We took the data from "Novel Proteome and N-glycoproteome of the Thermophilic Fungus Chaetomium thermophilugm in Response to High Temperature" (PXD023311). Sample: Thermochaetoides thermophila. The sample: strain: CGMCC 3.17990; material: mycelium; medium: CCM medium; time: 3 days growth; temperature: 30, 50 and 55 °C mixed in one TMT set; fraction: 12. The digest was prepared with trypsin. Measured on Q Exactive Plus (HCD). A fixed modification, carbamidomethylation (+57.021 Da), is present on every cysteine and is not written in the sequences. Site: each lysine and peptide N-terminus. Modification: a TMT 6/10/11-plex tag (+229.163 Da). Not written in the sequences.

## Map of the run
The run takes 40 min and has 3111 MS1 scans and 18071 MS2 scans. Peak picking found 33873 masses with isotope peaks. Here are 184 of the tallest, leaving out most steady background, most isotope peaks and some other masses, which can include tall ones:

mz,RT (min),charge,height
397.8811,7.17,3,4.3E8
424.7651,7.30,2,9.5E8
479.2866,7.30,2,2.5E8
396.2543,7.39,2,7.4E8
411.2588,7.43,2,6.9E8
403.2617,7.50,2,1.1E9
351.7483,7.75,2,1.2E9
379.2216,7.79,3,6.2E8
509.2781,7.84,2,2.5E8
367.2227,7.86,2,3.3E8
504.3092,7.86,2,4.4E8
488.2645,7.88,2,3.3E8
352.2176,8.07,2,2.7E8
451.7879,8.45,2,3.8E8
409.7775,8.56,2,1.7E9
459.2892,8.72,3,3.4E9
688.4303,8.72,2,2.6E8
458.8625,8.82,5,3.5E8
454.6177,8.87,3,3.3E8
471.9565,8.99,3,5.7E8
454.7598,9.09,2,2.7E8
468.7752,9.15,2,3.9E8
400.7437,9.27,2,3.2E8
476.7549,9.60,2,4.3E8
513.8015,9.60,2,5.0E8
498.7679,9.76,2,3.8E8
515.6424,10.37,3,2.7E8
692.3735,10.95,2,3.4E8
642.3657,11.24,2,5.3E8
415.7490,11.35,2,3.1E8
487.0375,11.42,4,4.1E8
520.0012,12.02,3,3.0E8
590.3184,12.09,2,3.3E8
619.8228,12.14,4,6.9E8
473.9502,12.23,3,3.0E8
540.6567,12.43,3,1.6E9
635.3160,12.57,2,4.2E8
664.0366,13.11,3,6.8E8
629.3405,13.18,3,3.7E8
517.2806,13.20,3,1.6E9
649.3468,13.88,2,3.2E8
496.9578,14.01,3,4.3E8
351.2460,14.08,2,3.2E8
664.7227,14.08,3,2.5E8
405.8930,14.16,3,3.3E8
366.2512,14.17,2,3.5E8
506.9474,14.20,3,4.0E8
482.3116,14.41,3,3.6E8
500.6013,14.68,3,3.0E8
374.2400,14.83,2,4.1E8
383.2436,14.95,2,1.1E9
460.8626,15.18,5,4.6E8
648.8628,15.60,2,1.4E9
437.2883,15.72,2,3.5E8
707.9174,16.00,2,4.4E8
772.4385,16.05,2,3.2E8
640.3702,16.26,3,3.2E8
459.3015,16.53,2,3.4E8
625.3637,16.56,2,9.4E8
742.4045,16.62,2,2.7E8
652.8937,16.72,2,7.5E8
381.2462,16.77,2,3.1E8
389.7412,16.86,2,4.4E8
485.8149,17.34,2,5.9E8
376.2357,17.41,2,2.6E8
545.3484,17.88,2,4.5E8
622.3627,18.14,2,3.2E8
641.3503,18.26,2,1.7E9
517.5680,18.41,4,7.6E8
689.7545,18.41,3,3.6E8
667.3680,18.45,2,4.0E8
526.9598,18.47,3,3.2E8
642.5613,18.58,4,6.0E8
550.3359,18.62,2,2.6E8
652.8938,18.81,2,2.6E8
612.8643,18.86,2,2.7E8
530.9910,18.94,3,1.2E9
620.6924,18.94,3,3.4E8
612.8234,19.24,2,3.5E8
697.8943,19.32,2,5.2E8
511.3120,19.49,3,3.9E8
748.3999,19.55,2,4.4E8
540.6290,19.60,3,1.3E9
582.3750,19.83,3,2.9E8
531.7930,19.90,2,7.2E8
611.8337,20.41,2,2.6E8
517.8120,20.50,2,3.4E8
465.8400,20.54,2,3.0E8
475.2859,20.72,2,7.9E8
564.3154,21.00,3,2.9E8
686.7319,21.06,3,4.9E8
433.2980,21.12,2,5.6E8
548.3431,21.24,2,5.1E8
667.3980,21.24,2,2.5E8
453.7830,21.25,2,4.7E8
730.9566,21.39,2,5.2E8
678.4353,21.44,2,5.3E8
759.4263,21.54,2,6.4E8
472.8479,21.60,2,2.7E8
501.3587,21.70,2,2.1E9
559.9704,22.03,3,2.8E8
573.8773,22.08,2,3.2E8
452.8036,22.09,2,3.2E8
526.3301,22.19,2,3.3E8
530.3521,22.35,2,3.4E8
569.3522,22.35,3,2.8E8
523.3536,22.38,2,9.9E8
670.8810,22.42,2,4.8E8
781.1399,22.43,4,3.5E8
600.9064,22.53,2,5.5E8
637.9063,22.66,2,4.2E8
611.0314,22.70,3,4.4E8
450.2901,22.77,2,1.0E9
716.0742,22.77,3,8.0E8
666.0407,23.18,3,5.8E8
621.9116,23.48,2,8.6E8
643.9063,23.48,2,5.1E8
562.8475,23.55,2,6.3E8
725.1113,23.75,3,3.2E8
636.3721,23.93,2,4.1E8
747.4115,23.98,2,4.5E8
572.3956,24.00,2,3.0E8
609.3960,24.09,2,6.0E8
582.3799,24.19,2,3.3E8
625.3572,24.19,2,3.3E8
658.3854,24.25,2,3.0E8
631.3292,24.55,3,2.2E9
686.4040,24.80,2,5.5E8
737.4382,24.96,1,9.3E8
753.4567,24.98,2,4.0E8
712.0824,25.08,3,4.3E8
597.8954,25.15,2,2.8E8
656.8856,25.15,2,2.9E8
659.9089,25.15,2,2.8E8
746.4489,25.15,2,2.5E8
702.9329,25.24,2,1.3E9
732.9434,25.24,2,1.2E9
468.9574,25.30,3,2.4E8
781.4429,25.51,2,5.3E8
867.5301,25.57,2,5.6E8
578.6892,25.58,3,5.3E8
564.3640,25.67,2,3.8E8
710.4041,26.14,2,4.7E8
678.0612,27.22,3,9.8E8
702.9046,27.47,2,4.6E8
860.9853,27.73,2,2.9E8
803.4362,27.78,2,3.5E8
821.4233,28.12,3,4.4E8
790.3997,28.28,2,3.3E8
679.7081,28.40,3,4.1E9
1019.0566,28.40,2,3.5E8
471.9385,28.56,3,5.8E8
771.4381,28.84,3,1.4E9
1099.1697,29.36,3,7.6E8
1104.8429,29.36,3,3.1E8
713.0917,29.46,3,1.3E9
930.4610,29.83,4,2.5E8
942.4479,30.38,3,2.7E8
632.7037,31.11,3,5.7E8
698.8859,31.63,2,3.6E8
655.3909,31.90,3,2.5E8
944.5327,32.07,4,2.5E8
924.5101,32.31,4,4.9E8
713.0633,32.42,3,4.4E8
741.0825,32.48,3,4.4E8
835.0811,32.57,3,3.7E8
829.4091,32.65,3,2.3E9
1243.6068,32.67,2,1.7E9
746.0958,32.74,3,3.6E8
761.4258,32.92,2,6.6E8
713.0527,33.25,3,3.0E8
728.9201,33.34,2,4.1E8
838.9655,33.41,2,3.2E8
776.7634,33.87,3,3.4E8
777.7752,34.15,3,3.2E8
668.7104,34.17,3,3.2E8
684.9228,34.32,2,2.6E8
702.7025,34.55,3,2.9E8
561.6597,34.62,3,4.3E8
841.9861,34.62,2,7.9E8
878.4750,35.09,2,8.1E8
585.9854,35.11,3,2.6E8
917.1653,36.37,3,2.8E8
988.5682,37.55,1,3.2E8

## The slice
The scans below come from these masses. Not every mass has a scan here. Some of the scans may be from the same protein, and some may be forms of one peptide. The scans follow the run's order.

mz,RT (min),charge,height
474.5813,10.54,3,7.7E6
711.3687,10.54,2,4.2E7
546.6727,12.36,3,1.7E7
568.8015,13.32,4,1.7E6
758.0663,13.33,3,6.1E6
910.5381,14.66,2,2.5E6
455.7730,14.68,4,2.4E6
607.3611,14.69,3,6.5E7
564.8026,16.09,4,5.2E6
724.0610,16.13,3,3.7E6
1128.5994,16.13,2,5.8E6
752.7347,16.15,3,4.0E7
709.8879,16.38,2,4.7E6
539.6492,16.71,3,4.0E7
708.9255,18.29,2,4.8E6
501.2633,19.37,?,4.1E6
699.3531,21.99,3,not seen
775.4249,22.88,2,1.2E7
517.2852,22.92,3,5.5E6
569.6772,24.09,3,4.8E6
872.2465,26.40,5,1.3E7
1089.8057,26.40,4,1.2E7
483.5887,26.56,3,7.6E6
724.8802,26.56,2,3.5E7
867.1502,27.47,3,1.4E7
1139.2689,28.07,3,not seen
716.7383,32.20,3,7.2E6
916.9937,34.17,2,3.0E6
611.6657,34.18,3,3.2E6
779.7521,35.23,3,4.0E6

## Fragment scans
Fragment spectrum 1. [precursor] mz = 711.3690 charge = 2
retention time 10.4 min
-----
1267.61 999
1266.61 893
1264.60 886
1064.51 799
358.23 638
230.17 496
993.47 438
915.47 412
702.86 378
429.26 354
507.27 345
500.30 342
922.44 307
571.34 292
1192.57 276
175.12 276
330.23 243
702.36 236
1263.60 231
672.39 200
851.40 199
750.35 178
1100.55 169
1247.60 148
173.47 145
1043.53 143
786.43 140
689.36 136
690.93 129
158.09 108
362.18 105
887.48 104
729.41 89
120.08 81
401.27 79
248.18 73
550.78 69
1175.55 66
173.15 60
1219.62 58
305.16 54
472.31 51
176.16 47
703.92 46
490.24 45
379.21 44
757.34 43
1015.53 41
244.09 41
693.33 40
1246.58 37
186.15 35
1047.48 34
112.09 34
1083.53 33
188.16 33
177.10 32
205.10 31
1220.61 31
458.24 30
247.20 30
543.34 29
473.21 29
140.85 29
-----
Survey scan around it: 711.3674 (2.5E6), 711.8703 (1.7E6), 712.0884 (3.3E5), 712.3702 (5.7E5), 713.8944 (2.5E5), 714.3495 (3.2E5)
Likeliest peptide: QAAATGGEQGFR (99%)
Protein: Uncharacterized protein (CTHT_0034160, G0S647, Chaetomium thermophilum)
Fragment matches: 112.09 is immonium R-NH3, 120.08 is immonium F, 158.09 is y(1)-NH3, 175.12 is y(1), 177.10 is int(GF-CO), 205.10 is int(GF), 230.17 is tag ion, 244.09 is int(GGE), 305.16 is y(2)-NH3, 330.23 is a(1), 358.23 is b(1), 362.18 is y(3)-NH3, 379.21 is y(3), 401.27 is a(2), 429.26 is b(2), 472.31 is a(3), 490.24 is y(4)-NH3, 500.30 is b(3), 507.27 is y(4), 543.34 is a(4), 571.34 is b(4), 672.39 is b(5), 693.33 is y(6), 702.36 is precursor-H2O²⁺, 702.86 is precursor-NH3²⁺, 729.41 is b(6), 750.35 is y(7), 786.43 is b(7), 851.40 is y(8), 887.48 is a(8), 915.47 is b(8), 922.44 is y(9), 993.47 is y(10), 1015.53 is a(9), 1043.53 is b(9), 1047.48 is y(11)-NH3, 1064.51 is y(11), 1083.53 is b(10)-NH3, 1100.55 is b(10)

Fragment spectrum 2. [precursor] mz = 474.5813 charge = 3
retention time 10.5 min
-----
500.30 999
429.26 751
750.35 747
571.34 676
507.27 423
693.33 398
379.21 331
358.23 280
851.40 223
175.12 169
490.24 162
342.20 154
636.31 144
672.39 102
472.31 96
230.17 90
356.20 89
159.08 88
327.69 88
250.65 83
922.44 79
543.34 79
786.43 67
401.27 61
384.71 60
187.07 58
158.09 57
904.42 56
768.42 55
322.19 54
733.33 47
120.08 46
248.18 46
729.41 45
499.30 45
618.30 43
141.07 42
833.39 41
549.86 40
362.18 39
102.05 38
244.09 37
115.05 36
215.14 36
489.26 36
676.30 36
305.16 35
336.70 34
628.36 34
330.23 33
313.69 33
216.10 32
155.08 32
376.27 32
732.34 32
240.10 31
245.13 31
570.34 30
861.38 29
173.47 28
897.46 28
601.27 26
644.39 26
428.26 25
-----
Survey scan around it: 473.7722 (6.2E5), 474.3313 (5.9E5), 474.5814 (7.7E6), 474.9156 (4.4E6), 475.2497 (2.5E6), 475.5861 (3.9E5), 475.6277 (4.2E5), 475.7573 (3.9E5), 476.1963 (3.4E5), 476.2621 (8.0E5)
Same neutral mass as scan 1, at another charge and at about the same time. Recurring here: scan 1's b(7), y(1), y(3), y(4), y(6), y(7), y(8) and y(9).
Likeliest peptide: QAAATGGEQGFR (99%)
Protein: Uncharacterized protein (CTHT_0034160, G0S647, Chaetomium thermophilum)
Fragment matches: 102.05 is immonium E, 115.05 is int(GG), 120.08 is immonium F, 141.07 is int(TG-H2O), 158.09 is y(1)-NH3, 159.08 is int(TG), 175.12 is y(1), 187.07 is int(GE), 216.10 is int(TGG), 230.17 is tag ion, 244.09 is int(GGE), 305.16 is y(2)-NH3, 322.19 is y(2), 330.23 is a(1), 358.23 is b(1), 362.18 is y(3)-NH3, 379.21 is y(3), 401.27 is a(2), 429.26 is b(2), 472.31 is a(3), 489.26 is y(4)-H2O, 490.24 is y(4)-NH3, 500.30 is b(3), 507.27 is y(4), 543.34 is a(4), 571.34 is b(4), 618.30 is y(5)-H2O, 636.31 is y(5), 644.39 is a(5), 672.39 is b(5), 676.30 is y(6)-NH3, 693.33 is y(6), 729.41 is b(6), 732.34 is y(7)-H2O, 733.33 is y(7)-NH3, 750.35 is y(7), 768.42 is b(7)-H2O, 786.43 is b(7), 833.39 is y(8)-H2O, 851.40 is y(8), 897.46 is b(8)-H2O, 904.42 is y(9)-H2O, 922.44 is y(9)

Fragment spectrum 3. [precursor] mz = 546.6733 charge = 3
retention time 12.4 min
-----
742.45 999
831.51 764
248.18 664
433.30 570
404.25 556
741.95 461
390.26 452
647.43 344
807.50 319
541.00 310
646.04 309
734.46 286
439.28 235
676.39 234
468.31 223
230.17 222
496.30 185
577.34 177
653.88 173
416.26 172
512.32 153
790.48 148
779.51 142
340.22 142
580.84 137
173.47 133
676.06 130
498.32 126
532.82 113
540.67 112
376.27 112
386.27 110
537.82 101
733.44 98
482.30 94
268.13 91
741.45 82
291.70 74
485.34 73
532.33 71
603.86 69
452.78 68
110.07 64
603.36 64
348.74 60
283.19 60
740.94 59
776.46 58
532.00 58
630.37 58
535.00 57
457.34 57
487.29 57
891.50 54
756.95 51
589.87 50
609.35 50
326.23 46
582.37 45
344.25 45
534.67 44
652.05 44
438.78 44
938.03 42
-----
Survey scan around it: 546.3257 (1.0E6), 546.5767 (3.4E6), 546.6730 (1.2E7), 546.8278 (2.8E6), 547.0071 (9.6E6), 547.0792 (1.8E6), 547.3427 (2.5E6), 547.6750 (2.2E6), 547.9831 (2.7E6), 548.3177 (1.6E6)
Likeliest peptide: RVPPQPSTLGK (99%)
Protein: Peptide transporter-like protein (CTHT_0062400, G0SE47, Chaetomium thermophilum)
Fragment matches: 230.17 is tag ion, 283.19 is b(3)-NH3²⁺, 291.70 is b(3)²⁺, 340.22 is b(4)²⁺, 376.27 is y(1), 386.27 is b(1), 404.25 is b(5)²⁺, 416.26 is y(6)²⁺, 433.30 is y(2), 452.78 is b(6)²⁺, 457.34 is a(2), 468.31 is b(2)-NH3, 485.34 is b(2), 487.29 is b(7)-H2O²⁺, 496.30 is b(7)²⁺, 537.82 is b(8)-H2O²⁺, 540.67 is precursor-H2O³⁺, 541.00 is precursor-NH3³⁺, 577.34 is y(9)²⁺, 603.36 is b(9)²⁺, 603.86 is b(9)²⁺+i, 647.43 is y(4), 734.46 is y(5), 779.51 is a(5), 790.48 is b(5)-NH3, 807.50 is b(5), 831.51 is y(6)

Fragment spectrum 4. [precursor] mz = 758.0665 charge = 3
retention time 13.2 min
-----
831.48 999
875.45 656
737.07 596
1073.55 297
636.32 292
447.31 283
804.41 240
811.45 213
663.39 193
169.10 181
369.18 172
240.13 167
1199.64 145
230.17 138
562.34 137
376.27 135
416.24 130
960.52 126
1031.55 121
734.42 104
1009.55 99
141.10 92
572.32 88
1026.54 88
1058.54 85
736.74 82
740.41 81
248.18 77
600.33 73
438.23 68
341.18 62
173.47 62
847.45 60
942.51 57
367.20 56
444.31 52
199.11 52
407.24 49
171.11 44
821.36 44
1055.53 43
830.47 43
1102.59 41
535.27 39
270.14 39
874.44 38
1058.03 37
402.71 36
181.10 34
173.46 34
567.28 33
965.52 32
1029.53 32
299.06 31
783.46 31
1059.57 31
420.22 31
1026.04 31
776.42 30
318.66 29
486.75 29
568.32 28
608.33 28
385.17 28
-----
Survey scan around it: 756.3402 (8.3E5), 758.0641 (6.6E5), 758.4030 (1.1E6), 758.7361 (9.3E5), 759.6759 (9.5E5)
Likeliest peptide: SM(+15.99)ATPAAPTPAAEPATDAK (99%)
Protein: Putative high mobility group protein (CTHT_0060550, G0SF24, Chaetomium thermophilum)
Fragment matches: 141.10 is int(PA-CO), 169.10 is int(PA), 171.11 is int(TP-CO), 181.10 is int(TP-H2O), 199.11 is int(TP), 230.17 is tag ion, 240.13 is int(PAA), 270.14 is int(ATP), 341.18 is int(ATPA), 367.20 is int(APTP), 369.18 is int(PAAE), 376.27 is y(1), 385.17 is int(PATD), 407.24 is y(6)-H2O²⁺, 416.24 is y(6)²⁺, 438.23 is int(PAAPT), 447.31 is y(2), 535.27 is b(3), 562.34 is y(3), 567.28 is int(PTPAAE), 572.32 is b(4)-CH4SO, 600.33 is y(10)²⁺, 608.33 is a(4), 636.32 is b(4), 663.39 is y(4), 734.42 is y(5), 736.74 is precursor-CH4SO³⁺, 740.41 is b(6)-CH4SO, 776.42 is a(6), 804.41 is b(6), 811.45 is b(7)-CH4SO, 831.48 is y(6), 847.45 is a(7), 875.45 is b(7), 942.51 is y(7)-H2O, 960.52 is y(7), 1009.55 is b(9)-CH4SO, 1031.55 is y(8), 1055.53 is b(9)-H2O, 1073.55 is b(9), 1102.59 is y(9), 1199.64 is y(10)

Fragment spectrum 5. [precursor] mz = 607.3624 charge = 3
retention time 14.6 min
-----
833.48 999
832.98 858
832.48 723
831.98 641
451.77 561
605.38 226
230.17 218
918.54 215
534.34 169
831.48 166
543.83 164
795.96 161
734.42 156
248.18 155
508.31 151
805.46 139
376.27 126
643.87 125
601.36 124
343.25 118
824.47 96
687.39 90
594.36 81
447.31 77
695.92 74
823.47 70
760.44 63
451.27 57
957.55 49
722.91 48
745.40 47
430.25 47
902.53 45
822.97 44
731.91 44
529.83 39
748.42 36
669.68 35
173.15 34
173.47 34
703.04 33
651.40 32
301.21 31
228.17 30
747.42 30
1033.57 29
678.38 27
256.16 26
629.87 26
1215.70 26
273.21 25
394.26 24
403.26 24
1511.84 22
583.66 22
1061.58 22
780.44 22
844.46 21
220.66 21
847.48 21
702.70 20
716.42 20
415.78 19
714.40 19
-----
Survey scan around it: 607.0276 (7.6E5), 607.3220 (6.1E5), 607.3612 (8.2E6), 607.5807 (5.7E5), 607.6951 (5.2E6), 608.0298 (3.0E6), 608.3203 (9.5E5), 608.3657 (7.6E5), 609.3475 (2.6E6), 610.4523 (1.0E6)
Likeliest peptide: AEKDLAEASAK (99%)
Protein: Mitochondrial import receptor subunit TOM20 (CTHT_0034620, G0S6E4, Chaetomium thermophilum)
Fragment matches: 230.17 is tag ion, 273.21 is a(1), 301.21 is b(1), 376.27 is y(1), 394.26 is b(3)²⁺, 430.25 is b(2), 447.31 is y(2), 451.77 is b(4)²⁺, 508.31 is b(5)²⁺, 534.34 is y(3), 543.83 is b(6)²⁺, 601.36 is precursor-H2O³⁺, 605.38 is y(4), 643.87 is b(8)²⁺, 678.38 is b(9)-H2O²⁺, 687.39 is b(9)²⁺, 695.92 is y(9)²⁺, 716.42 is y(5)-H2O, 722.91 is b(10)²⁺, 734.42 is y(5), 760.44 is y(10)²⁺, 805.46 is y(6), 902.53 is b(4), 918.54 is y(7), 1033.57 is y(8), 1215.70 is b(7)

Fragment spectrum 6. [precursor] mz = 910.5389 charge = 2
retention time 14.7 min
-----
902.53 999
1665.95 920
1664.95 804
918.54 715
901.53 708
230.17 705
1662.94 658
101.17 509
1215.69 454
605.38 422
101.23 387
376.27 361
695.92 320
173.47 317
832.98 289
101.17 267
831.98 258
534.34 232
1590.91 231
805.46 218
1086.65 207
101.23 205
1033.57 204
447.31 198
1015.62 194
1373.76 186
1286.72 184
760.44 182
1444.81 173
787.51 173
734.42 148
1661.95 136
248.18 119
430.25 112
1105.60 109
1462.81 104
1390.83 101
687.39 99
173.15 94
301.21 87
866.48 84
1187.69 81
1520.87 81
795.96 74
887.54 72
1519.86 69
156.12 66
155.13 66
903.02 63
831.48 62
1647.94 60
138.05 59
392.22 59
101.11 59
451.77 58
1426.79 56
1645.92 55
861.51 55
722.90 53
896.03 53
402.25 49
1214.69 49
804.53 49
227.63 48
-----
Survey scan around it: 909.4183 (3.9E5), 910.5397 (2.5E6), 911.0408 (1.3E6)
Same neutral mass as scan 5, in a different charge state and at about the same time. Shared peaks include scan 5's y(3), y(4), y(5), y(6), y(7), y(8), y(9)²⁺ and y(10)²⁺.
Likeliest peptide: AEKDLAEASAK (99%)
Protein: Mitochondrial import receptor subunit TOM20 (CTHT_0034620, G0S6E4, Chaetomium thermophilum)
Fragment matches: 230.17 is tag ion, 301.21 is b(1), 376.27 is y(1), 402.25 is a(2), 430.25 is b(2), 447.31 is y(2), 534.34 is y(3), 605.38 is y(4), 687.39 is b(9)²⁺, 695.92 is y(9)²⁺, 722.90 is b(10)²⁺, 734.42 is y(5), 760.44 is y(10)²⁺, 787.51 is b(3), 805.46 is y(6), 901.53 is precursor-H2O²⁺, 902.53 is b(4), 918.54 is y(7), 1015.62 is b(5), 1033.57 is y(8), 1086.65 is b(6), 1187.69 is a(7), 1215.69 is b(7), 1286.72 is b(8), 1373.76 is b(9), 1390.83 is y(9), 1426.79 is b(10)-H2O, 1444.81 is b(10), 1519.86 is y(10), 1520.87 is y(10)+i

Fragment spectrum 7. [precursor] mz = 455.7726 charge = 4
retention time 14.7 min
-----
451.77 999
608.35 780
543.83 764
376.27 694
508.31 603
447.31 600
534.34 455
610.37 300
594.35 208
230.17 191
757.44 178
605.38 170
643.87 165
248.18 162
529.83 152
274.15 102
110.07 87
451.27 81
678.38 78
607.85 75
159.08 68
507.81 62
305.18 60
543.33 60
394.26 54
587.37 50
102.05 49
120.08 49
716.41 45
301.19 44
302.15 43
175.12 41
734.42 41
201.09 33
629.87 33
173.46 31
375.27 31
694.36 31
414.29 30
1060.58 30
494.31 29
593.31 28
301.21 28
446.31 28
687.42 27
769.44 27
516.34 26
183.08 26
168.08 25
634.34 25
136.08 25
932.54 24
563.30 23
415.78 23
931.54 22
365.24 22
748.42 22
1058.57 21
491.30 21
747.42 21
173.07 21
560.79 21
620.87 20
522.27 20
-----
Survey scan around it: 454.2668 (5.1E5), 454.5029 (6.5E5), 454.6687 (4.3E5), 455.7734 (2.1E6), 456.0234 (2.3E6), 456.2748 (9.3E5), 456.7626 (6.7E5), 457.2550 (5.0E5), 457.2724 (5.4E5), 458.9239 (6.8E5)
The same neutral mass as scan 6, in a different charge state and at about the same time. Recurring here: that scan's b(1), y(1), y(2), y(3), y(4) and y(5).
Likeliest peptide: AEKDLAEASAK (99%)
Protein: Mitochondrial import receptor subunit TOM20 (CTHT_0034620, G0S6E4, Chaetomium thermophilum)
Fragment matches: 102.05 is immonium E, 159.08 is int(AS), 183.08 is int(AE-H2O), 201.09 is int(AE), 230.17 is tag ion, 301.21 is b(1), 376.27 is y(1), 394.26 is b(3)²⁺, 447.31 is y(2), 451.27 is precursor-H2O⁴⁺, 451.77 is b(4)²⁺, 508.31 is b(5)²⁺, 516.34 is y(3)-H2O, 534.34 is y(3), 543.83 is b(6)²⁺, 587.37 is y(4)-H2O, 605.38 is y(4), 608.35 is b(7)²⁺, 643.87 is b(8)²⁺, 678.38 is b(9)-H2O²⁺, 716.41 is y(5)-H2O, 734.42 is y(5)

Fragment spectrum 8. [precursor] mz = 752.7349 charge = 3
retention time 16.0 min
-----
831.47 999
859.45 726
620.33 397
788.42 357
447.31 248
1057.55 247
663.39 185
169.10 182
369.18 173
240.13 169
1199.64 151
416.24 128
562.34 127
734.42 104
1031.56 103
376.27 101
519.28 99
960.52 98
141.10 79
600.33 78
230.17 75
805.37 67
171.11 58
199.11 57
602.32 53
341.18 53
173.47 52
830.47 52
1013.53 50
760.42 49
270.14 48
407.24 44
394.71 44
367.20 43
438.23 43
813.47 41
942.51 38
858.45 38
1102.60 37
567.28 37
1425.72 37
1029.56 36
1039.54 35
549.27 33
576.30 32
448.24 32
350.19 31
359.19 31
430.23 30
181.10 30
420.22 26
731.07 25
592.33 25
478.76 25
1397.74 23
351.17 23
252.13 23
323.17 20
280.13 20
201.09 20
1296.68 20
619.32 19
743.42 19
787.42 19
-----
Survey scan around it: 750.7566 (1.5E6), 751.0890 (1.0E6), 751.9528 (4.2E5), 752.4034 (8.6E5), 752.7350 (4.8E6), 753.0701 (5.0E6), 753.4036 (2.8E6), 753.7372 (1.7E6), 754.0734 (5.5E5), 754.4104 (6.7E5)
Compared with scan 4, the neutral mass is about 15.99 Da lighter. Shared peaks include that scan's y(5), y(6), y(6)²⁺, y(7), y(8), y(9), y(10) and y(10)²⁺. Shifted by that mass: that scan's b(3) to 519.28, b(4) to 620.33, b(6) to 788.42, b(7) to 859.45, b(9) to 1057.55.
Likeliest peptide: SMATPAAPTPAAEPATDAK (99%)
Protein: Putative high mobility group protein (CTHT_0060550, G0SF24, Chaetomium thermophilum)
Fragment matches: 141.10 is int(PA-CO), 169.10 is int(PA), 171.11 is int(TP-CO), 181.10 is int(TP-H2O), 199.11 is int(TP), 201.09 is int(AE), 230.17 is tag ion, 240.13 is int(PAA), 252.13 is int(ATP-H2O), 270.14 is int(ATP), 341.18 is int(ATPA), 367.20 is int(APTP), 369.18 is int(PAAE), 376.27 is y(1), 407.24 is y(6)-H2O²⁺, 416.24 is y(6)²⁺, 430.23 is b(2)-H2O, 438.23 is int(PAAPT), 447.31 is y(2), 448.24 is b(2), 519.28 is b(3), 562.34 is y(3), 567.28 is int(PTPAAE), 592.33 is a(4), 600.33 is y(10)²⁺, 602.32 is b(4)-H2O, 620.33 is b(4), 663.39 is y(4), 734.42 is y(5), 760.42 is a(6), 788.42 is b(6), 813.47 is y(6)-H2O, 831.47 is y(6), 859.45 is b(7), 942.51 is y(7)-H2O, 960.52 is y(7), 1029.56 is a(9), 1031.56 is y(8), 1039.54 is b(9)-H2O, 1057.55 is b(9), 1102.60 is y(9), 1199.64 is y(10), 1296.68 is b(12), 1397.74 is y(12), 1425.72 is b(13)

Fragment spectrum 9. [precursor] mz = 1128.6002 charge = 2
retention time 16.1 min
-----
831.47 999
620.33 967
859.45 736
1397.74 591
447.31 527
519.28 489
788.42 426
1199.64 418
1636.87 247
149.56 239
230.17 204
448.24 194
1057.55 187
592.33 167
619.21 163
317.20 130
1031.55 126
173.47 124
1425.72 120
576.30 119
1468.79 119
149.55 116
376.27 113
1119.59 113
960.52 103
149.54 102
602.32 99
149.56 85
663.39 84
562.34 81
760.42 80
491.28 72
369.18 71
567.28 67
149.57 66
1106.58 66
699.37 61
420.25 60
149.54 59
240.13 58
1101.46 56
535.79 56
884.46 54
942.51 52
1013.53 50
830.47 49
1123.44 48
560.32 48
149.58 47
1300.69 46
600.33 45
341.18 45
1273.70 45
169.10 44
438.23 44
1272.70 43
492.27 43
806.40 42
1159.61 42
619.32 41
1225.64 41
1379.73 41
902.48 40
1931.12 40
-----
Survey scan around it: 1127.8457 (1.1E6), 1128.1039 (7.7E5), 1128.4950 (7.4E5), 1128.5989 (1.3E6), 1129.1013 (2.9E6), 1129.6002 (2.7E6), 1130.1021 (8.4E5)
Same neutral mass as scan 8, in a different charge state and at about the same time. The peaks in common include that scan's y(3), y(4), y(6), y(7), y(8), y(10), y(10)²⁺ and y(12).
Likeliest peptide: SMATPAAPTPAAEPATDAK (99%)
Protein: Putative high mobility group protein (CTHT_0060550, G0SF24, Chaetomium thermophilum)
Fragment matches: 169.10 is int(PA), 230.17 is tag ion, 240.13 is int(PAA), 317.20 is b(1), 341.18 is int(ATPA), 369.18 is int(PAAE), 376.27 is y(1), 420.25 is a(2), 438.23 is int(PAAPT), 447.31 is y(2), 448.24 is b(2), 491.28 is a(3), 519.28 is b(3), 562.34 is y(3), 567.28 is int(PTPAAE), 592.33 is a(4), 600.33 is y(10)²⁺, 602.32 is b(4)-H2O, 620.33 is b(4), 663.39 is y(4), 699.37 is y(12)²⁺, 760.42 is a(6), 788.42 is b(6), 831.47 is y(6), 859.45 is b(7), 942.51 is y(7)-H2O, 960.52 is y(7), 1013.53 is y(8)-H2O, 1031.55 is y(8), 1057.55 is b(9), 1119.59 is precursor-H2O²⁺, 1199.64 is y(10), 1225.64 is b(11), 1300.69 is y(11), 1379.73 is y(12)-H2O, 1397.74 is y(12), 1425.72 is b(13), 1468.79 is y(13), 1636.87 is y(15)

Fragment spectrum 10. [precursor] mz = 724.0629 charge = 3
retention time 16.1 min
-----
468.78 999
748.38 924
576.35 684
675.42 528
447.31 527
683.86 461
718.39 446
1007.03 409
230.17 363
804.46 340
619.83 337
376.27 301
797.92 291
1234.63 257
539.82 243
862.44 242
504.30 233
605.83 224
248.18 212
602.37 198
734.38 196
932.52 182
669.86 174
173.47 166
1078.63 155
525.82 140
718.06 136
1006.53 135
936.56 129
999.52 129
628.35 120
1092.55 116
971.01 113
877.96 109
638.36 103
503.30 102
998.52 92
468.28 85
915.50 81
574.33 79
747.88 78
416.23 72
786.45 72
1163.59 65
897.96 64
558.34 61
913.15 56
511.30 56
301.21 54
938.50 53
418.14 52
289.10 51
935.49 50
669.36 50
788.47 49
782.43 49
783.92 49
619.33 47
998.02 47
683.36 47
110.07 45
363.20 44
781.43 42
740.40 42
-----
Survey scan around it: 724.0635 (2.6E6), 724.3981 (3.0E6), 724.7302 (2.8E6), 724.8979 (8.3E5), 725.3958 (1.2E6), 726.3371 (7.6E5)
Likeliest peptide: AKYDAACQEVEAK (99%)
Protein: Protein BZZ1 (CTHT_0052420, G0SDN6, Chaetomium thermophilum)
Fragment matches: 230.17 is tag ion, 289.10 is int(CQ), 301.21 is b(1), 376.27 is y(1), 418.14 is int(CQE), 447.31 is y(2), 468.78 is b(4)²⁺, 504.30 is b(5)²⁺, 539.82 is b(6)²⁺, 558.34 is y(3)-H2O, 576.35 is y(3), 619.83 is b(7)²⁺, 675.42 is y(4), 683.86 is b(8)²⁺, 718.06 is precursor-H2O³⁺, 718.39 is precursor-NH3³⁺, 748.38 is b(9)²⁺, 786.45 is y(5)-H2O, 797.92 is b(10)²⁺, 804.46 is y(5), 862.44 is b(11)²⁺, 897.96 is b(12)²⁺, 915.50 is y(6)-NH3, 932.52 is y(6), 935.49 is y(12)²⁺, 936.56 is b(4), 1078.63 is b(6), 1092.55 is y(7), 1163.59 is y(8), 1234.63 is y(9)

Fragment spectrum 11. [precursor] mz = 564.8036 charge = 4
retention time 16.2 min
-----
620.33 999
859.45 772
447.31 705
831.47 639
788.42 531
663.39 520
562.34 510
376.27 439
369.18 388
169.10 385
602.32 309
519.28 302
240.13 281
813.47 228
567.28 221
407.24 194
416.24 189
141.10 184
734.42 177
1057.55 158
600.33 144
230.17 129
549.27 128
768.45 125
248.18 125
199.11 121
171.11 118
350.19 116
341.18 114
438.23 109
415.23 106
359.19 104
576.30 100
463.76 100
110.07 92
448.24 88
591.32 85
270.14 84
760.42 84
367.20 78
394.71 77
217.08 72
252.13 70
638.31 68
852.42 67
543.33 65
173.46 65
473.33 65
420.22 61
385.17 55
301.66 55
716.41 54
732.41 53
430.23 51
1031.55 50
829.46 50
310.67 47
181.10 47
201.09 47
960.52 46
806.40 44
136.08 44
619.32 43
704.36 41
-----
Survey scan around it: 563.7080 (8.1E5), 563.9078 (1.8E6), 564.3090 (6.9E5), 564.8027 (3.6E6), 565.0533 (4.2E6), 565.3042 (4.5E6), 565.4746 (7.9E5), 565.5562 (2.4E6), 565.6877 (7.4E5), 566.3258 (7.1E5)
Same neutral mass as scan 9, in a different charge state and at about the same time. Recurring here: that scan's y(1), y(2), y(3), y(4), y(6), y(7), y(8) and y(10)²⁺.
Likeliest peptide: SMATPAAPTPAAEPATDAK (99%)
Protein: Putative high mobility group protein (CTHT_0060550, G0SF24, Chaetomium thermophilum)
Fragment matches: 141.10 is int(PA-CO), 169.10 is int(PA), 171.11 is int(TP-CO), 181.10 is int(TP-H2O), 199.11 is int(TP), 201.09 is int(AE), 217.08 is int(TD), 230.17 is tag ion, 240.13 is int(PAA), 252.13 is int(ATP-H2O), 270.14 is int(ATP), 341.18 is int(ATPA), 367.20 is int(APTP), 369.18 is int(PAAE), 376.27 is y(1), 385.17 is int(PATD), 407.24 is y(6)-H2O²⁺, 416.24 is y(6)²⁺, 430.23 is b(2)-H2O, 438.23 is int(PAAPT), 447.31 is y(2), 448.24 is b(2), 519.28 is b(3), 562.34 is y(3), 567.28 is int(PTPAAE), 591.32 is y(10)-H2O²⁺, 600.33 is y(10)²⁺, 602.32 is b(4)-H2O, 620.33 is b(4), 663.39 is y(4), 716.41 is y(5)-H2O, 734.42 is y(5), 760.42 is a(6), 788.42 is b(6), 813.47 is y(6)-H2O, 831.47 is y(6), 859.45 is b(7), 960.52 is y(7), 1031.55 is y(8), 1057.55 is b(9)

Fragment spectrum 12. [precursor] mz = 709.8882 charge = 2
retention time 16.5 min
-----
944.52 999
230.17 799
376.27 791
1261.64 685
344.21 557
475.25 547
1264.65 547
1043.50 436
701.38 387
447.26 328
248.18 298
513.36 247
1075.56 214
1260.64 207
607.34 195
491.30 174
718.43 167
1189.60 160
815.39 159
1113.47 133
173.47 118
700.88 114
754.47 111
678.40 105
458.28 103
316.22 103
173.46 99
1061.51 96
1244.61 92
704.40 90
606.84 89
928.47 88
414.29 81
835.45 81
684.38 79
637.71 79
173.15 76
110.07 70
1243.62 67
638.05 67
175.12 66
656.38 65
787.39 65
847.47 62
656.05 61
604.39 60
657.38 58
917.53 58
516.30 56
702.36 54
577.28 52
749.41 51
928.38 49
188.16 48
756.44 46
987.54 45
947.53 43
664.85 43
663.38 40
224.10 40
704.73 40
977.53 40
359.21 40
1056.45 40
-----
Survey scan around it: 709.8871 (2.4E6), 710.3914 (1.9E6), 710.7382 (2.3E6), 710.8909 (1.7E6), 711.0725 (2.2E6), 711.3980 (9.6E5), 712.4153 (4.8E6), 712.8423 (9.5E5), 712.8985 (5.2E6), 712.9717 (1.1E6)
Likeliest peptide: NMPENLDK (99%)
Protein: chitin synthase (CTHT_0030070, G0S3N9, Chaetomium thermophilum)
Fragment matches: 230.17 is tag ion, 316.22 is a(1), 344.21 is b(1), 376.27 is y(1), 447.26 is a(2), 475.25 is b(2), 491.30 is y(2), 604.39 is y(3), 700.88 is precursor-H2O²⁺, 701.38 is precursor-NH3²⁺, 718.43 is y(4), 787.39 is a(5), 815.39 is b(5), 847.47 is y(5), 928.47 is b(6), 944.52 is y(6), 1043.50 is b(7), 1075.56 is y(7)
Further peaks fit a co-eluting peptide: ELNAVTGEK, charge 2, m/z 709.92; its peaks: 657.38 is b(4), 663.38 is y(4), 756.44 is b(5), 947.53 is y(7)

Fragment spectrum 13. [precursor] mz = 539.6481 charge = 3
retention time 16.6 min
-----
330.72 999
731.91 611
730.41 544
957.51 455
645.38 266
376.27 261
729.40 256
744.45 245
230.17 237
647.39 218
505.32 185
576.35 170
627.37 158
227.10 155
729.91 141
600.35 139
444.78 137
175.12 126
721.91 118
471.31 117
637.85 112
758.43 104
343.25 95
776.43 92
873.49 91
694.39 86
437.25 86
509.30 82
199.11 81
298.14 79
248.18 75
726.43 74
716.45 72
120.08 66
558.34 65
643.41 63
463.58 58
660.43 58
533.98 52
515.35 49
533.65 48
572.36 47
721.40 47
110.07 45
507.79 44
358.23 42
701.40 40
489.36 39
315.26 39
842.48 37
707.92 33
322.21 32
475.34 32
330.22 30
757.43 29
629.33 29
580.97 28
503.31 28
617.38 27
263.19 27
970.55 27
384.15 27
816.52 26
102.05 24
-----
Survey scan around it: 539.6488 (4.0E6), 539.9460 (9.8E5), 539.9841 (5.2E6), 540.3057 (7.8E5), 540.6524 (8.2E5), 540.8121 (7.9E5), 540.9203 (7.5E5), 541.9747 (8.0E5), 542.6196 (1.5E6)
Likeliest peptide: LQEELDGAKR (90%)
Protein: V-SNARE coiled-coil homology domain-containing protein (CTHT_0014800, G0S1U0, Chaetomium thermophilum)
Fragment matches: 102.05 is immonium E, 175.12 is y(1), 230.17 is tag ion, 315.26 is a(1), 322.21 is y(4)-NH3²⁺, 330.72 is y(4)²⁺, 343.25 is b(1), 444.78 is y(6)²⁺, 471.31 is b(2), 509.30 is y(7)²⁺, 515.35 is y(2)-NH3, 533.65 is precursor-H2O³⁺, 533.98 is precursor-H2O³⁺+i, 572.36 is a(3), 600.35 is b(3), 629.33 is y(9)-NH3²⁺, 637.85 is y(9)²⁺, 643.41 is y(4)-NH3, 660.43 is y(4), 701.40 is a(4), 721.91 is b(9)²⁺, 729.40 is b(4), 758.43 is y(5)-NH3, 842.48 is b(5), 957.51 is b(6)
Further peaks fit a co-eluting peptide: QLSSVPEAAEK, charge 3, m/z 539.65; its peaks: 376.27 is y(1), 505.32 is y(2), 558.34 is b(3), 576.35 is y(3), 645.38 is b(4), 647.39 is y(4), 744.45 is b(5), 776.43 is y(5), 873.49 is y(6)

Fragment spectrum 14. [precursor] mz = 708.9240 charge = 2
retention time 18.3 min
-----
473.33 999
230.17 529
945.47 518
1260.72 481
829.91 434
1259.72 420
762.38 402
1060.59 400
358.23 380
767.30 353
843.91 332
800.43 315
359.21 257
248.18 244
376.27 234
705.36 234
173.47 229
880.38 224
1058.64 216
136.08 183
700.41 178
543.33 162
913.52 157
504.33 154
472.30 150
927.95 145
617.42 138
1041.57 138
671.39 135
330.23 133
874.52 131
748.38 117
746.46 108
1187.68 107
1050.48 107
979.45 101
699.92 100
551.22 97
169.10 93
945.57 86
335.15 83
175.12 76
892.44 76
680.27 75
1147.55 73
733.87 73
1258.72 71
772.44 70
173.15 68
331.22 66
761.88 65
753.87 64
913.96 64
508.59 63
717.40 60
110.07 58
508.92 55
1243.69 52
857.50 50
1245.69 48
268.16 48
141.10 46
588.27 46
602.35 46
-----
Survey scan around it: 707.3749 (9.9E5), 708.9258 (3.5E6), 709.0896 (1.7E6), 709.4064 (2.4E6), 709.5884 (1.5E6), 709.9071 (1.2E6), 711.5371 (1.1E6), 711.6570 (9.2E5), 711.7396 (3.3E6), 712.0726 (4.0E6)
Likeliest peptide: ELAEQLQK (65%) / ELAELQQK (10%)
The order of two neighbouring residues is in doubt.
Fragment matches under the best match: 230.17 is tag ion, 331.22 is a(1), 359.21 is b(1), 376.27 is y(1), 472.30 is b(2), 504.33 is y(2), 543.33 is b(3), 617.42 is y(3), 699.92 is precursor-H2O²⁺, 700.41 is precursor-NH3²⁺, 772.44 is a(5), 800.43 is b(5), 857.50 is y(5)-NH3, 874.52 is y(5), 913.52 is b(6), 1041.57 is b(7), 1058.64 is y(7)

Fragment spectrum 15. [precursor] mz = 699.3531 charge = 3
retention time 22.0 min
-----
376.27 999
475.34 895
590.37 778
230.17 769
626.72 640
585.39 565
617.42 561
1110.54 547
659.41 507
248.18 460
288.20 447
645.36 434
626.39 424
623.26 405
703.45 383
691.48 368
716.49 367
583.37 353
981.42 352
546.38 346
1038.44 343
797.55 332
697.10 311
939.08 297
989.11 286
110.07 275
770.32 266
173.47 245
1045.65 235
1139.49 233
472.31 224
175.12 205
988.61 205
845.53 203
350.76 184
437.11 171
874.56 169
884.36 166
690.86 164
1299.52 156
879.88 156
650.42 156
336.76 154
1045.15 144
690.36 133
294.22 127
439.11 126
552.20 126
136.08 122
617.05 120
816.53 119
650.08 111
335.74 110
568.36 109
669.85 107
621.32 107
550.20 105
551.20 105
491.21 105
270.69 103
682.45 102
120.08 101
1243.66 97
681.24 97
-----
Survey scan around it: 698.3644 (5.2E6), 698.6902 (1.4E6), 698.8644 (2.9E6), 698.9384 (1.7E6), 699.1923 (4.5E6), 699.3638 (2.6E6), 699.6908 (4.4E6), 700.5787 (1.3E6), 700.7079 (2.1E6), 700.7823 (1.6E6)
Likeliest peptide: none found

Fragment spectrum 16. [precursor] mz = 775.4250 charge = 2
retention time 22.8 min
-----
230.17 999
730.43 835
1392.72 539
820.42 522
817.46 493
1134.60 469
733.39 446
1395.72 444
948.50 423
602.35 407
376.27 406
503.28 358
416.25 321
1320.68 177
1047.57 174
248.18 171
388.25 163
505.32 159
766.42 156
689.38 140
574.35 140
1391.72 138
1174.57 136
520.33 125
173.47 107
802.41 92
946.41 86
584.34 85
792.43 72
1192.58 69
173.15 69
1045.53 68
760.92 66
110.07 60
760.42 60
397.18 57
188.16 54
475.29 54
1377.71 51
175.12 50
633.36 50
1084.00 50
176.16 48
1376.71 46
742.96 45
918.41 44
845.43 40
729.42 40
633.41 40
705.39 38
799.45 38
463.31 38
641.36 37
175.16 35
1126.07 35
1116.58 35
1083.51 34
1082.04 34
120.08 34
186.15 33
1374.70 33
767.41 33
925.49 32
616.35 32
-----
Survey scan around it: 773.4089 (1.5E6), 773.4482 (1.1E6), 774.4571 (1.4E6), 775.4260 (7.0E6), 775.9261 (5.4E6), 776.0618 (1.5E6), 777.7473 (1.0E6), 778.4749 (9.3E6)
Likeliest peptide: WSVMSPQEK (99%)
Protein: Putative high mobility group protein (CTHT_0060550, G0SF24, Chaetomium thermophilum)
Fragment matches: 230.17 is tag ion, 376.27 is y(1), 388.25 is a(1), 416.25 is b(1), 475.29 is a(2), 503.28 is b(2), 505.32 is y(2), 574.35 is a(3), 584.34 is b(3)-H2O, 602.35 is b(3), 616.35 is y(3)-NH3, 705.39 is a(4), 730.43 is y(4), 733.39 is b(4), 766.42 is precursor-H2O²⁺, 792.43 is a(5), 799.45 is y(5)-H2O, 802.41 is b(5)-H2O, 817.46 is y(5), 820.42 is b(5), 948.50 is y(6), 1045.53 is b(7), 1047.57 is y(7), 1116.58 is y(8)-H2O, 1134.60 is y(8), 1174.57 is b(8)

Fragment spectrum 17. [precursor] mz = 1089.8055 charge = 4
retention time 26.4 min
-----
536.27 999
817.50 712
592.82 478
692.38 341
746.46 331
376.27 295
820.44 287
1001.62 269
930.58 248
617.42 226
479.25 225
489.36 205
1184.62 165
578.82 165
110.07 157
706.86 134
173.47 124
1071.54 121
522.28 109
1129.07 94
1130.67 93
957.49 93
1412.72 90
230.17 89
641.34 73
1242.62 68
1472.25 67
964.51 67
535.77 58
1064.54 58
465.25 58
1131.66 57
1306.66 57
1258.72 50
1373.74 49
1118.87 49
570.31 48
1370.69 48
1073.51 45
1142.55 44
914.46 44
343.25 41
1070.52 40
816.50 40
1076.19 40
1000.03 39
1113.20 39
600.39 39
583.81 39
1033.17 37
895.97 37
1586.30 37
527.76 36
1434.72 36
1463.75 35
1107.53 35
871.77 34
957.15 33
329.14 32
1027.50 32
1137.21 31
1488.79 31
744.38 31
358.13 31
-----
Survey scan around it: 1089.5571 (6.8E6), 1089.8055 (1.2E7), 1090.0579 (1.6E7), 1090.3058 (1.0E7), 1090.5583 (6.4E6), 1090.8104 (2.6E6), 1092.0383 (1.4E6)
Likeliest peptide: IYADQHNIPMPPLAHAEELNQQQNDQEAIAEQLK picked at isotope +1 (98%)
Protein: Putative high mobility group protein (CTHT_0060550, G0SF24, Chaetomium thermophilum)
Fragment matches: 110.07 is immonium H, 230.17 is tag ion, 329.14 is int(QEA), 343.25 is b(1), 358.13 is int(QND), 376.27 is y(1), 479.25 is b(6)²⁺, 489.36 is y(2), 527.76 is b(7)-NH3²⁺, 536.27 is b(7)²⁺, 583.81 is b(8)-H2O²⁺, 592.82 is b(8)²⁺, 600.39 is y(3)-NH3, 617.42 is y(3), 641.34 is b(9)²⁺, 692.38 is b(4), 706.86 is b(10)²⁺, 746.46 is y(4), 817.50 is y(5), 820.44 is b(5), 895.97 is b(14)²⁺, 930.58 is y(6), 957.49 is b(6), 964.51 is b(15)²⁺, 1000.03 is b(16)²⁺, 1001.62 is y(7), 1033.17 is b(25)³⁺, 1064.54 is b(17)²⁺, 1071.54 is b(7), 1118.87 is b(27)³⁺, 1129.07 is b(18)²⁺, 1130.67 is y(8), 1142.55 is b(28)³⁺, 1184.62 is b(8), 1242.62 is b(20)²⁺, 1258.72 is y(9), 1306.66 is b(21)²⁺, 1370.69 is b(22)²⁺, 1373.74 is y(10), 1412.72 is b(10), 1434.72 is b(23)²⁺, 1463.75 is y(24)-NH3²⁺, 1472.25 is y(24)²⁺, 1586.30 is y(26)²⁺

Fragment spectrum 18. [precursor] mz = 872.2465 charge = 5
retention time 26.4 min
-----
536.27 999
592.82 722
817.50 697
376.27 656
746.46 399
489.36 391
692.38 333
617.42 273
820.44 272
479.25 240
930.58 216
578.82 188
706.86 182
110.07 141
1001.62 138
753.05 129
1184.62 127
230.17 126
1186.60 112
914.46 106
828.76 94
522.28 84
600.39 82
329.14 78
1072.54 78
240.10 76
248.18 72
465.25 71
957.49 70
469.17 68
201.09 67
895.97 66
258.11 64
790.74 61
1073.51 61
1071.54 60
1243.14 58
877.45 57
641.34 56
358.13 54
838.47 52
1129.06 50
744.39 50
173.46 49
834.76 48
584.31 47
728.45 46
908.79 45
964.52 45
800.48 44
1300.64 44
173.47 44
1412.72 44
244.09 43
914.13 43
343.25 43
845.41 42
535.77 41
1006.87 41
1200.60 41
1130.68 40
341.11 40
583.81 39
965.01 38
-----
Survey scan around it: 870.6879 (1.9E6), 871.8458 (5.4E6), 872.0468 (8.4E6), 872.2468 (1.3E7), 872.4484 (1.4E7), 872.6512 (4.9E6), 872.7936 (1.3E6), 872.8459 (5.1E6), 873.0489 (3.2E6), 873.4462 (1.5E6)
Likeliest peptide: IYADQHNIPMPPLAHAEELNQQQNDQEAIAEQLK picked at isotope +2 (60%) / IYADQHNIPMPPLAHAEELN(+0.98)QQQNDQEAIAEQLK picked at isotope +1 (20%) / IYADQHNIPMPPLAHAEELNQQQN(+0.98)DQEAIAEQLK picked at isotope +1 (10%)
Deamidation and a 13C precursor both add about 1 Da.
Protein: Putative high mobility group protein (CTHT_0060550, G0SF24, Chaetomium thermophilum)
Fragment matches under the best match: 110.07 is immonium H, 201.09 is int(AE), 230.17 is tag ion, 240.10 is int(QE-H2O), 244.09 is int(DQ), 258.11 is int(QE), 329.14 is int(QEA), 343.25 is b(1), 358.13 is int(QND), 376.27 is y(1), 479.25 is b(6)²⁺, 489.36 is y(2), 536.27 is b(7)²⁺, 583.81 is b(8)-H2O²⁺, 584.31 is b(8)-H2O²⁺+i, 592.82 is b(8)²⁺, 600.39 is y(3)-NH3, 617.42 is y(3), 641.34 is b(9)²⁺, 692.38 is b(4), 706.86 is b(10)²⁺, 728.45 is y(4)-H2O, 746.46 is y(4), 753.05 is b(18)³⁺, 790.74 is b(19)³⁺, 800.48 is y(5)-NH3, 817.50 is y(5), 820.44 is b(5), 828.76 is b(20)³⁺, 895.97 is b(14)²⁺, 914.13 is b(22)³⁺, 914.46 is b(22)³⁺+i, 930.58 is y(6), 957.49 is b(6), 1001.62 is y(7), 1071.54 is b(7), 1072.54 is b(7)+i, 1129.06 is b(18)²⁺, 1184.62 is b(8), 1412.72 is b(10)

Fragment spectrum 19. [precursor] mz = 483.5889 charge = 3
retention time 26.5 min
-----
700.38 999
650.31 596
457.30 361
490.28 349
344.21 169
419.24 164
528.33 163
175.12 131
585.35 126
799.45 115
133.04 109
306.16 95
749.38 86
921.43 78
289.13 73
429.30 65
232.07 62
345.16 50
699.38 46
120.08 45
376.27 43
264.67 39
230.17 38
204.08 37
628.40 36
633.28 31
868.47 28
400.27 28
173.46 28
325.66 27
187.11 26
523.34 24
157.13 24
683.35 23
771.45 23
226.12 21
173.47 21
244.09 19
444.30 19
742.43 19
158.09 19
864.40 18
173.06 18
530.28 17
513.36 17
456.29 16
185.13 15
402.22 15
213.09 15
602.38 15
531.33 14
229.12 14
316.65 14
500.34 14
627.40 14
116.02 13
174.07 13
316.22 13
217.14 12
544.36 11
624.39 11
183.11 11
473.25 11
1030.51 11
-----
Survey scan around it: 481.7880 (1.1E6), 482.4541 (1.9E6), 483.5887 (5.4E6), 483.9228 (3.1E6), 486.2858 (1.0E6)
Likeliest peptide: NLAGDVCAIMR (99%)
Protein: Uncharacterized protein (CTHT_0034160, G0S647, Chaetomium thermophilum)
Fragment matches: 133.04 is immonium C(cam), 157.13 is int(LA-CO), 158.09 is y(1)-NH3, 173.06 is int(GD), 175.12 is y(1), 185.13 is int(LA), 204.08 is int(CA-CO), 230.17 is tag ion, 232.07 is int(CA), 244.09 is int(AGD), 289.13 is y(2)-NH3, 306.16 is y(2), 316.22 is a(1), 325.66 is y(5)²⁺, 344.21 is b(1), 345.16 is int(CAI), 402.22 is y(3)-NH3, 419.24 is y(3), 429.30 is a(2), 457.30 is b(2), 473.25 is y(4)-NH3, 490.28 is y(4), 500.34 is a(3), 528.33 is b(3), 585.35 is b(4), 633.28 is y(5)-NH3, 650.31 is y(5), 683.35 is b(5)-NH3, 700.38 is b(5), 749.38 is y(6), 771.45 is a(6), 799.45 is b(6), 864.40 is y(7), 921.43 is y(8), 1030.51 is b(8)

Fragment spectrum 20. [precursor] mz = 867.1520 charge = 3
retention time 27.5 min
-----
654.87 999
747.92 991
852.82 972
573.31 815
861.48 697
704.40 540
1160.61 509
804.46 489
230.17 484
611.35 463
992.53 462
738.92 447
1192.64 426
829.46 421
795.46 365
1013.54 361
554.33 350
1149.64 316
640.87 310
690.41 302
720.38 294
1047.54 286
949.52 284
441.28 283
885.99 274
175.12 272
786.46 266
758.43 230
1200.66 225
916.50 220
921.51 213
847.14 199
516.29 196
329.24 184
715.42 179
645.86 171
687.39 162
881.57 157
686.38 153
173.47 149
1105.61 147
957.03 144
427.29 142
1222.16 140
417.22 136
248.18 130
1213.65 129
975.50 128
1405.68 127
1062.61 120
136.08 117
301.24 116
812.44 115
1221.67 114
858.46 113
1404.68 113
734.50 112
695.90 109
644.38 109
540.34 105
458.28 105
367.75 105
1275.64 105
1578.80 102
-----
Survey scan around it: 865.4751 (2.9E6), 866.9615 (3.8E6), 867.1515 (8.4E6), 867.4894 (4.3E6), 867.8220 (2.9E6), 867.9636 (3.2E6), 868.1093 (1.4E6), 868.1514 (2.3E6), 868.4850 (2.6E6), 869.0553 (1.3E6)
Likeliest peptide: unknown
A peptide near this m/z would explain some peaks: VEDFPVMPAETIR, charge 2, m/z 866.96; its peaks: 175.12 is y(1), 458.28 is b(2), 573.31 is b(3), 686.38 is y(6), 720.38 is b(4), 916.50 is b(6), 1013.54 is y(9), 1047.54 is b(7), 1160.61 is y(10), 1275.64 is y(11), 1404.68 is y(12)

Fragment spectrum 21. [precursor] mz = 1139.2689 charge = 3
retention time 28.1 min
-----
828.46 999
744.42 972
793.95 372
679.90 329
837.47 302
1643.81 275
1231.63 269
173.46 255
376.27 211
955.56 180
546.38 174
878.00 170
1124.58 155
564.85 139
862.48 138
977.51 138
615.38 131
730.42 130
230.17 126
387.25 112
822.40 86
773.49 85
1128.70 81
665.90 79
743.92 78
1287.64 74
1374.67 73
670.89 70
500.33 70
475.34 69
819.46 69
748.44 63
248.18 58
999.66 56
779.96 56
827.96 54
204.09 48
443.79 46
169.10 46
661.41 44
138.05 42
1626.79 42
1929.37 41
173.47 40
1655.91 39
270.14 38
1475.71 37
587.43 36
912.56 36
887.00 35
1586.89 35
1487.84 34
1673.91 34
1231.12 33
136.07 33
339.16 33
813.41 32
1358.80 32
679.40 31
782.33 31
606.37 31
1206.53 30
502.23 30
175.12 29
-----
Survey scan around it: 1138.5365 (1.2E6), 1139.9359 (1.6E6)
Likeliest peptide: KADLLETEEVSVPATSYFDNSDAVK (99%)
Protein: chitin synthase (CTHT_0030070, G0S3N9, Chaetomium thermophilum)
Fragment matches: 136.07 is immonium Y, 169.10 is int(PA), 230.17 is tag ion, 270.14 is int(PAT), 376.27 is y(1), 387.25 is b(3)²⁺, 443.79 is b(4)²⁺, 475.34 is y(2), 500.33 is b(5)²⁺, 546.38 is y(3), 564.85 is b(6)²⁺, 587.43 is b(1), 606.37 is b(7)-H2O²⁺, 615.38 is b(7)²⁺, 661.41 is y(4), 670.89 is b(8)-H2O²⁺, 679.90 is b(8)²⁺, 730.42 is y(5)-H2O, 744.42 is b(9)²⁺, 748.44 is y(5), 773.49 is b(3), 793.95 is b(10)²⁺, 813.41 is y(13)-H2O²⁺, 822.40 is y(13)²⁺, 828.46 is b(11)-H2O²⁺, 837.47 is b(11)²⁺, 862.48 is y(6), 878.00 is b(12)-H2O²⁺, 887.00 is b(12)²⁺, 977.51 is y(7), 999.66 is b(5), 1124.58 is y(8), 1128.70 is b(6), 1287.64 is y(9), 1358.80 is b(8), 1374.67 is y(10), 1475.71 is y(11), 1487.84 is b(9), 1586.89 is b(10), 1626.79 is y(13)-NH3, 1643.81 is y(13), 1655.91 is b(11)-H2O

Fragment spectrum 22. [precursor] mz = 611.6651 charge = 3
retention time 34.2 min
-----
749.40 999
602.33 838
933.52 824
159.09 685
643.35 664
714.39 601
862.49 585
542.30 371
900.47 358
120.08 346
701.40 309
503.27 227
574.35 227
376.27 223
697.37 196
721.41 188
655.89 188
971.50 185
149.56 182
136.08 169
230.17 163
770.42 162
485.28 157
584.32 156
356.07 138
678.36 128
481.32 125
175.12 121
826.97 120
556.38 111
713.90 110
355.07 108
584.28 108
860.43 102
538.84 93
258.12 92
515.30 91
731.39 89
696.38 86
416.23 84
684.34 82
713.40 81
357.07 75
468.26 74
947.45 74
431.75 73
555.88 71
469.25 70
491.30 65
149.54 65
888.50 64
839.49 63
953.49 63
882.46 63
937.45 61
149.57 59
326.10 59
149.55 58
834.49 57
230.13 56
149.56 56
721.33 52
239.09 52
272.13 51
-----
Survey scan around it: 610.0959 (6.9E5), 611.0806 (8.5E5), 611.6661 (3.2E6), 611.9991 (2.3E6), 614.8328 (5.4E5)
Likeliest peptide: GVESFIAWATGPVNR (99%)
Protein: Bromodomain associated domain-containing protein (CTHT_0060230, G0SEZ4, Chaetomium thermophilum)
Fragment matches: 120.08 is immonium F, 159.09 is immonium W, 175.12 is y(1), 230.13 is int(AW-CO), 230.17 is tag ion, 258.12 is int(AW), 272.13 is y(2)-NH3, 485.28 is y(4), 515.30 is b(3), 542.30 is y(5), 584.32 is b(4)-H2O, 602.33 is b(4), 643.35 is y(6), 696.38 is y(7)-H2O, 697.37 is y(7)-NH3, 714.39 is y(7), 721.41 is a(5), 731.39 is b(5)-H2O, 749.40 is b(5), 834.49 is a(6), 862.49 is b(6), 882.46 is y(8)-H2O, 900.47 is y(8), 933.52 is b(7), 953.49 is y(9)-H2O, 971.50 is y(9)

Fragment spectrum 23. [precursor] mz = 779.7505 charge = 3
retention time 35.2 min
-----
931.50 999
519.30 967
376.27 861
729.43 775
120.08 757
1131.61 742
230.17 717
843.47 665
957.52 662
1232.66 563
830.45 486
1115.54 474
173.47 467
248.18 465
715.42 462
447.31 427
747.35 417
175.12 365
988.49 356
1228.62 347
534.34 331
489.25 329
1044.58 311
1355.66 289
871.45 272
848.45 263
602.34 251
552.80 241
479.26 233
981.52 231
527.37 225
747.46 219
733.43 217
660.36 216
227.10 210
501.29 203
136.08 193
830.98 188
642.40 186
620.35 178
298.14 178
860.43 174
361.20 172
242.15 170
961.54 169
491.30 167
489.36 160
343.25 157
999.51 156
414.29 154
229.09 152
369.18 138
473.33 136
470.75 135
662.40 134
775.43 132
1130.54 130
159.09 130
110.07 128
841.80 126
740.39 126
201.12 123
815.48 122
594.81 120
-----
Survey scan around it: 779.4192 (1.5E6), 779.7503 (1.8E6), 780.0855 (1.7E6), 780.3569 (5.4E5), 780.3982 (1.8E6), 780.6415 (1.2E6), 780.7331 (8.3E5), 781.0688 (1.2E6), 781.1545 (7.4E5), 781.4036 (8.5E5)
Likeliest peptide: EECVLQFLQLDIEDK (99%)
Protein: Uncharacterized protein (CTHT_0034160, G0S647, Chaetomium thermophilum)
Fragment matches: 120.08 is immonium F, 230.17 is tag ion, 376.27 is y(1), 491.30 is y(2), 602.34 is y(3)-H2O, 620.35 is y(3), 715.42 is y(4)-H2O, 733.43 is y(4), 747.35 is b(4), 830.45 is y(5)-H2O, 848.45 is y(5), 860.43 is b(5), 961.54 is y(6), 981.52 is y(14)-NH3²⁺, 988.49 is b(6)
Further peaks fit a co-eluting peptide: TSTPLNNFTSITDLIQWR, charge 3, m/z 779.42; its peaks: 175.12 is y(1), 361.20 is y(2), 489.25 is y(3), 519.30 is b(3), 729.43 is b(5), 843.47 is b(6), 931.50 is y(7), 957.52 is b(7), 1044.58 is y(8), 1131.61 is y(9), 1232.66 is y(10)

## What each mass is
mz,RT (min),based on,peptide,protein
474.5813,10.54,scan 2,QAAATGGEQGFR,Uncharacterized protein (G0S647)
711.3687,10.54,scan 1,QAAATGGEQGFR,Uncharacterized protein (G0S647)
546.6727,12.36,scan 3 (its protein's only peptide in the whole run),RVPPQPSTLGK,Peptide transporter-like protein (G0SE47) (rests on one peptide)
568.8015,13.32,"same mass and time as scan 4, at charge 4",SM(+15.99)ATPAAPTPAAEPATDAK,Putative high mobility group protein (G0SF24)
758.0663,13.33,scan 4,SM(+15.99)ATPAAPTPAAEPATDAK,Putative high mobility group protein (G0SF24)
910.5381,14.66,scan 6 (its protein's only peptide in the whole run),AEKDLAEASAK,Mitochondrial import receptor subunit TOM20 (G0S6E4) (rests on one peptide)
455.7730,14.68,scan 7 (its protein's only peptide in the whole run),AEKDLAEASAK,Mitochondrial import receptor subunit TOM20 (G0S6E4) (rests on one peptide)
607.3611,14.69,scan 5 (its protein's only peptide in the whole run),AEKDLAEASAK,Mitochondrial import receptor subunit TOM20 (G0S6E4) (rests on one peptide)
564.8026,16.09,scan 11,SMATPAAPTPAAEPATDAK,Putative high mobility group protein (G0SF24)
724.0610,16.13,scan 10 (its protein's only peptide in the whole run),AKYDAACQEVEAK,Protein BZZ1 (G0SDN6) (rests on one peptide)
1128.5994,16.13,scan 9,SMATPAAPTPAAEPATDAK,Putative high mobility group protein (G0SF24)
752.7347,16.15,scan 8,SMATPAAPTPAAEPATDAK,Putative high mobility group protein (G0SF24)
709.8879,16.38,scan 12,NMPENLDK,chitin synthase (G0S3N9)
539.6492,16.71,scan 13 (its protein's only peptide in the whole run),LQEELDGAKR,V-SNARE coiled-coil homology domain-containing protein (G0S1U0) (rests on one peptide)
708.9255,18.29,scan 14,ELAEQLQK (uncertain),-
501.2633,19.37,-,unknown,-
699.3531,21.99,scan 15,unknown,-
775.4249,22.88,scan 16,WSVMSPQEK,Putative high mobility group protein (G0SF24)
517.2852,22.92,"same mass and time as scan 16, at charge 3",WSVMSPQEK,Putative high mobility group protein (G0SF24)
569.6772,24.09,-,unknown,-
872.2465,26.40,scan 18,IYADQHNIPMPPLAHAEELNQQQNDQEAIAEQLK picked at isotope +2 (uncertain),Putative high mobility group protein (G0SF24)
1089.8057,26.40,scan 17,IYADQHNIPMPPLAHAEELNQQQNDQEAIAEQLK picked at isotope +1,Putative high mobility group protein (G0SF24)
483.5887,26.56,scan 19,NLAGDVCAIMR,Uncharacterized protein (G0S647)
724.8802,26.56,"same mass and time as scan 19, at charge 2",NLAGDVCAIMR,Uncharacterized protein (G0S647)
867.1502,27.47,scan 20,unknown,-
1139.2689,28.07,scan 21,KADLLETEEVSVPATSYFDNSDAVK,chitin synthase (G0S3N9)
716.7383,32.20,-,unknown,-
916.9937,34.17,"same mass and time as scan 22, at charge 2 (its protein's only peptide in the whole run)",GVESFIAWATGPVNR,Bromodomain associated domain-containing protein (G0SEZ4) (rests on one peptide)
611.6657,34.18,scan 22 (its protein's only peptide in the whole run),GVESFIAWATGPVNR,Bromodomain associated domain-containing protein (G0SEZ4) (rests on one peptide)
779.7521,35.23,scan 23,EECVLQFLQLDIEDK,Uncharacterized protein (G0S647)

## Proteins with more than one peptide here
- Scans 1, 2, 19 and 23: 3 peptides of Uncharacterized protein (CTHT_0034160, G0S647, Chaetomium thermophilum). These scans cover residues 182-192, 416-430 and 632-643 of its 686 residues.
- Scans 4, 8, 9, 11, 16, 17 and 18: 3 peptides of Putative high mobility group protein (CTHT_0060550, G0SF24, Chaetomium thermophilum). These scans cover residues 176-184, 222-255 and 306-324 of its 362 residues.
- Scans 12 and 21: 2 peptides of chitin synthase (CTHT_0030070, G0S3N9, Chaetomium thermophilum). These scans cover residues 434-458 and 1219-1226 of its 1874 residues.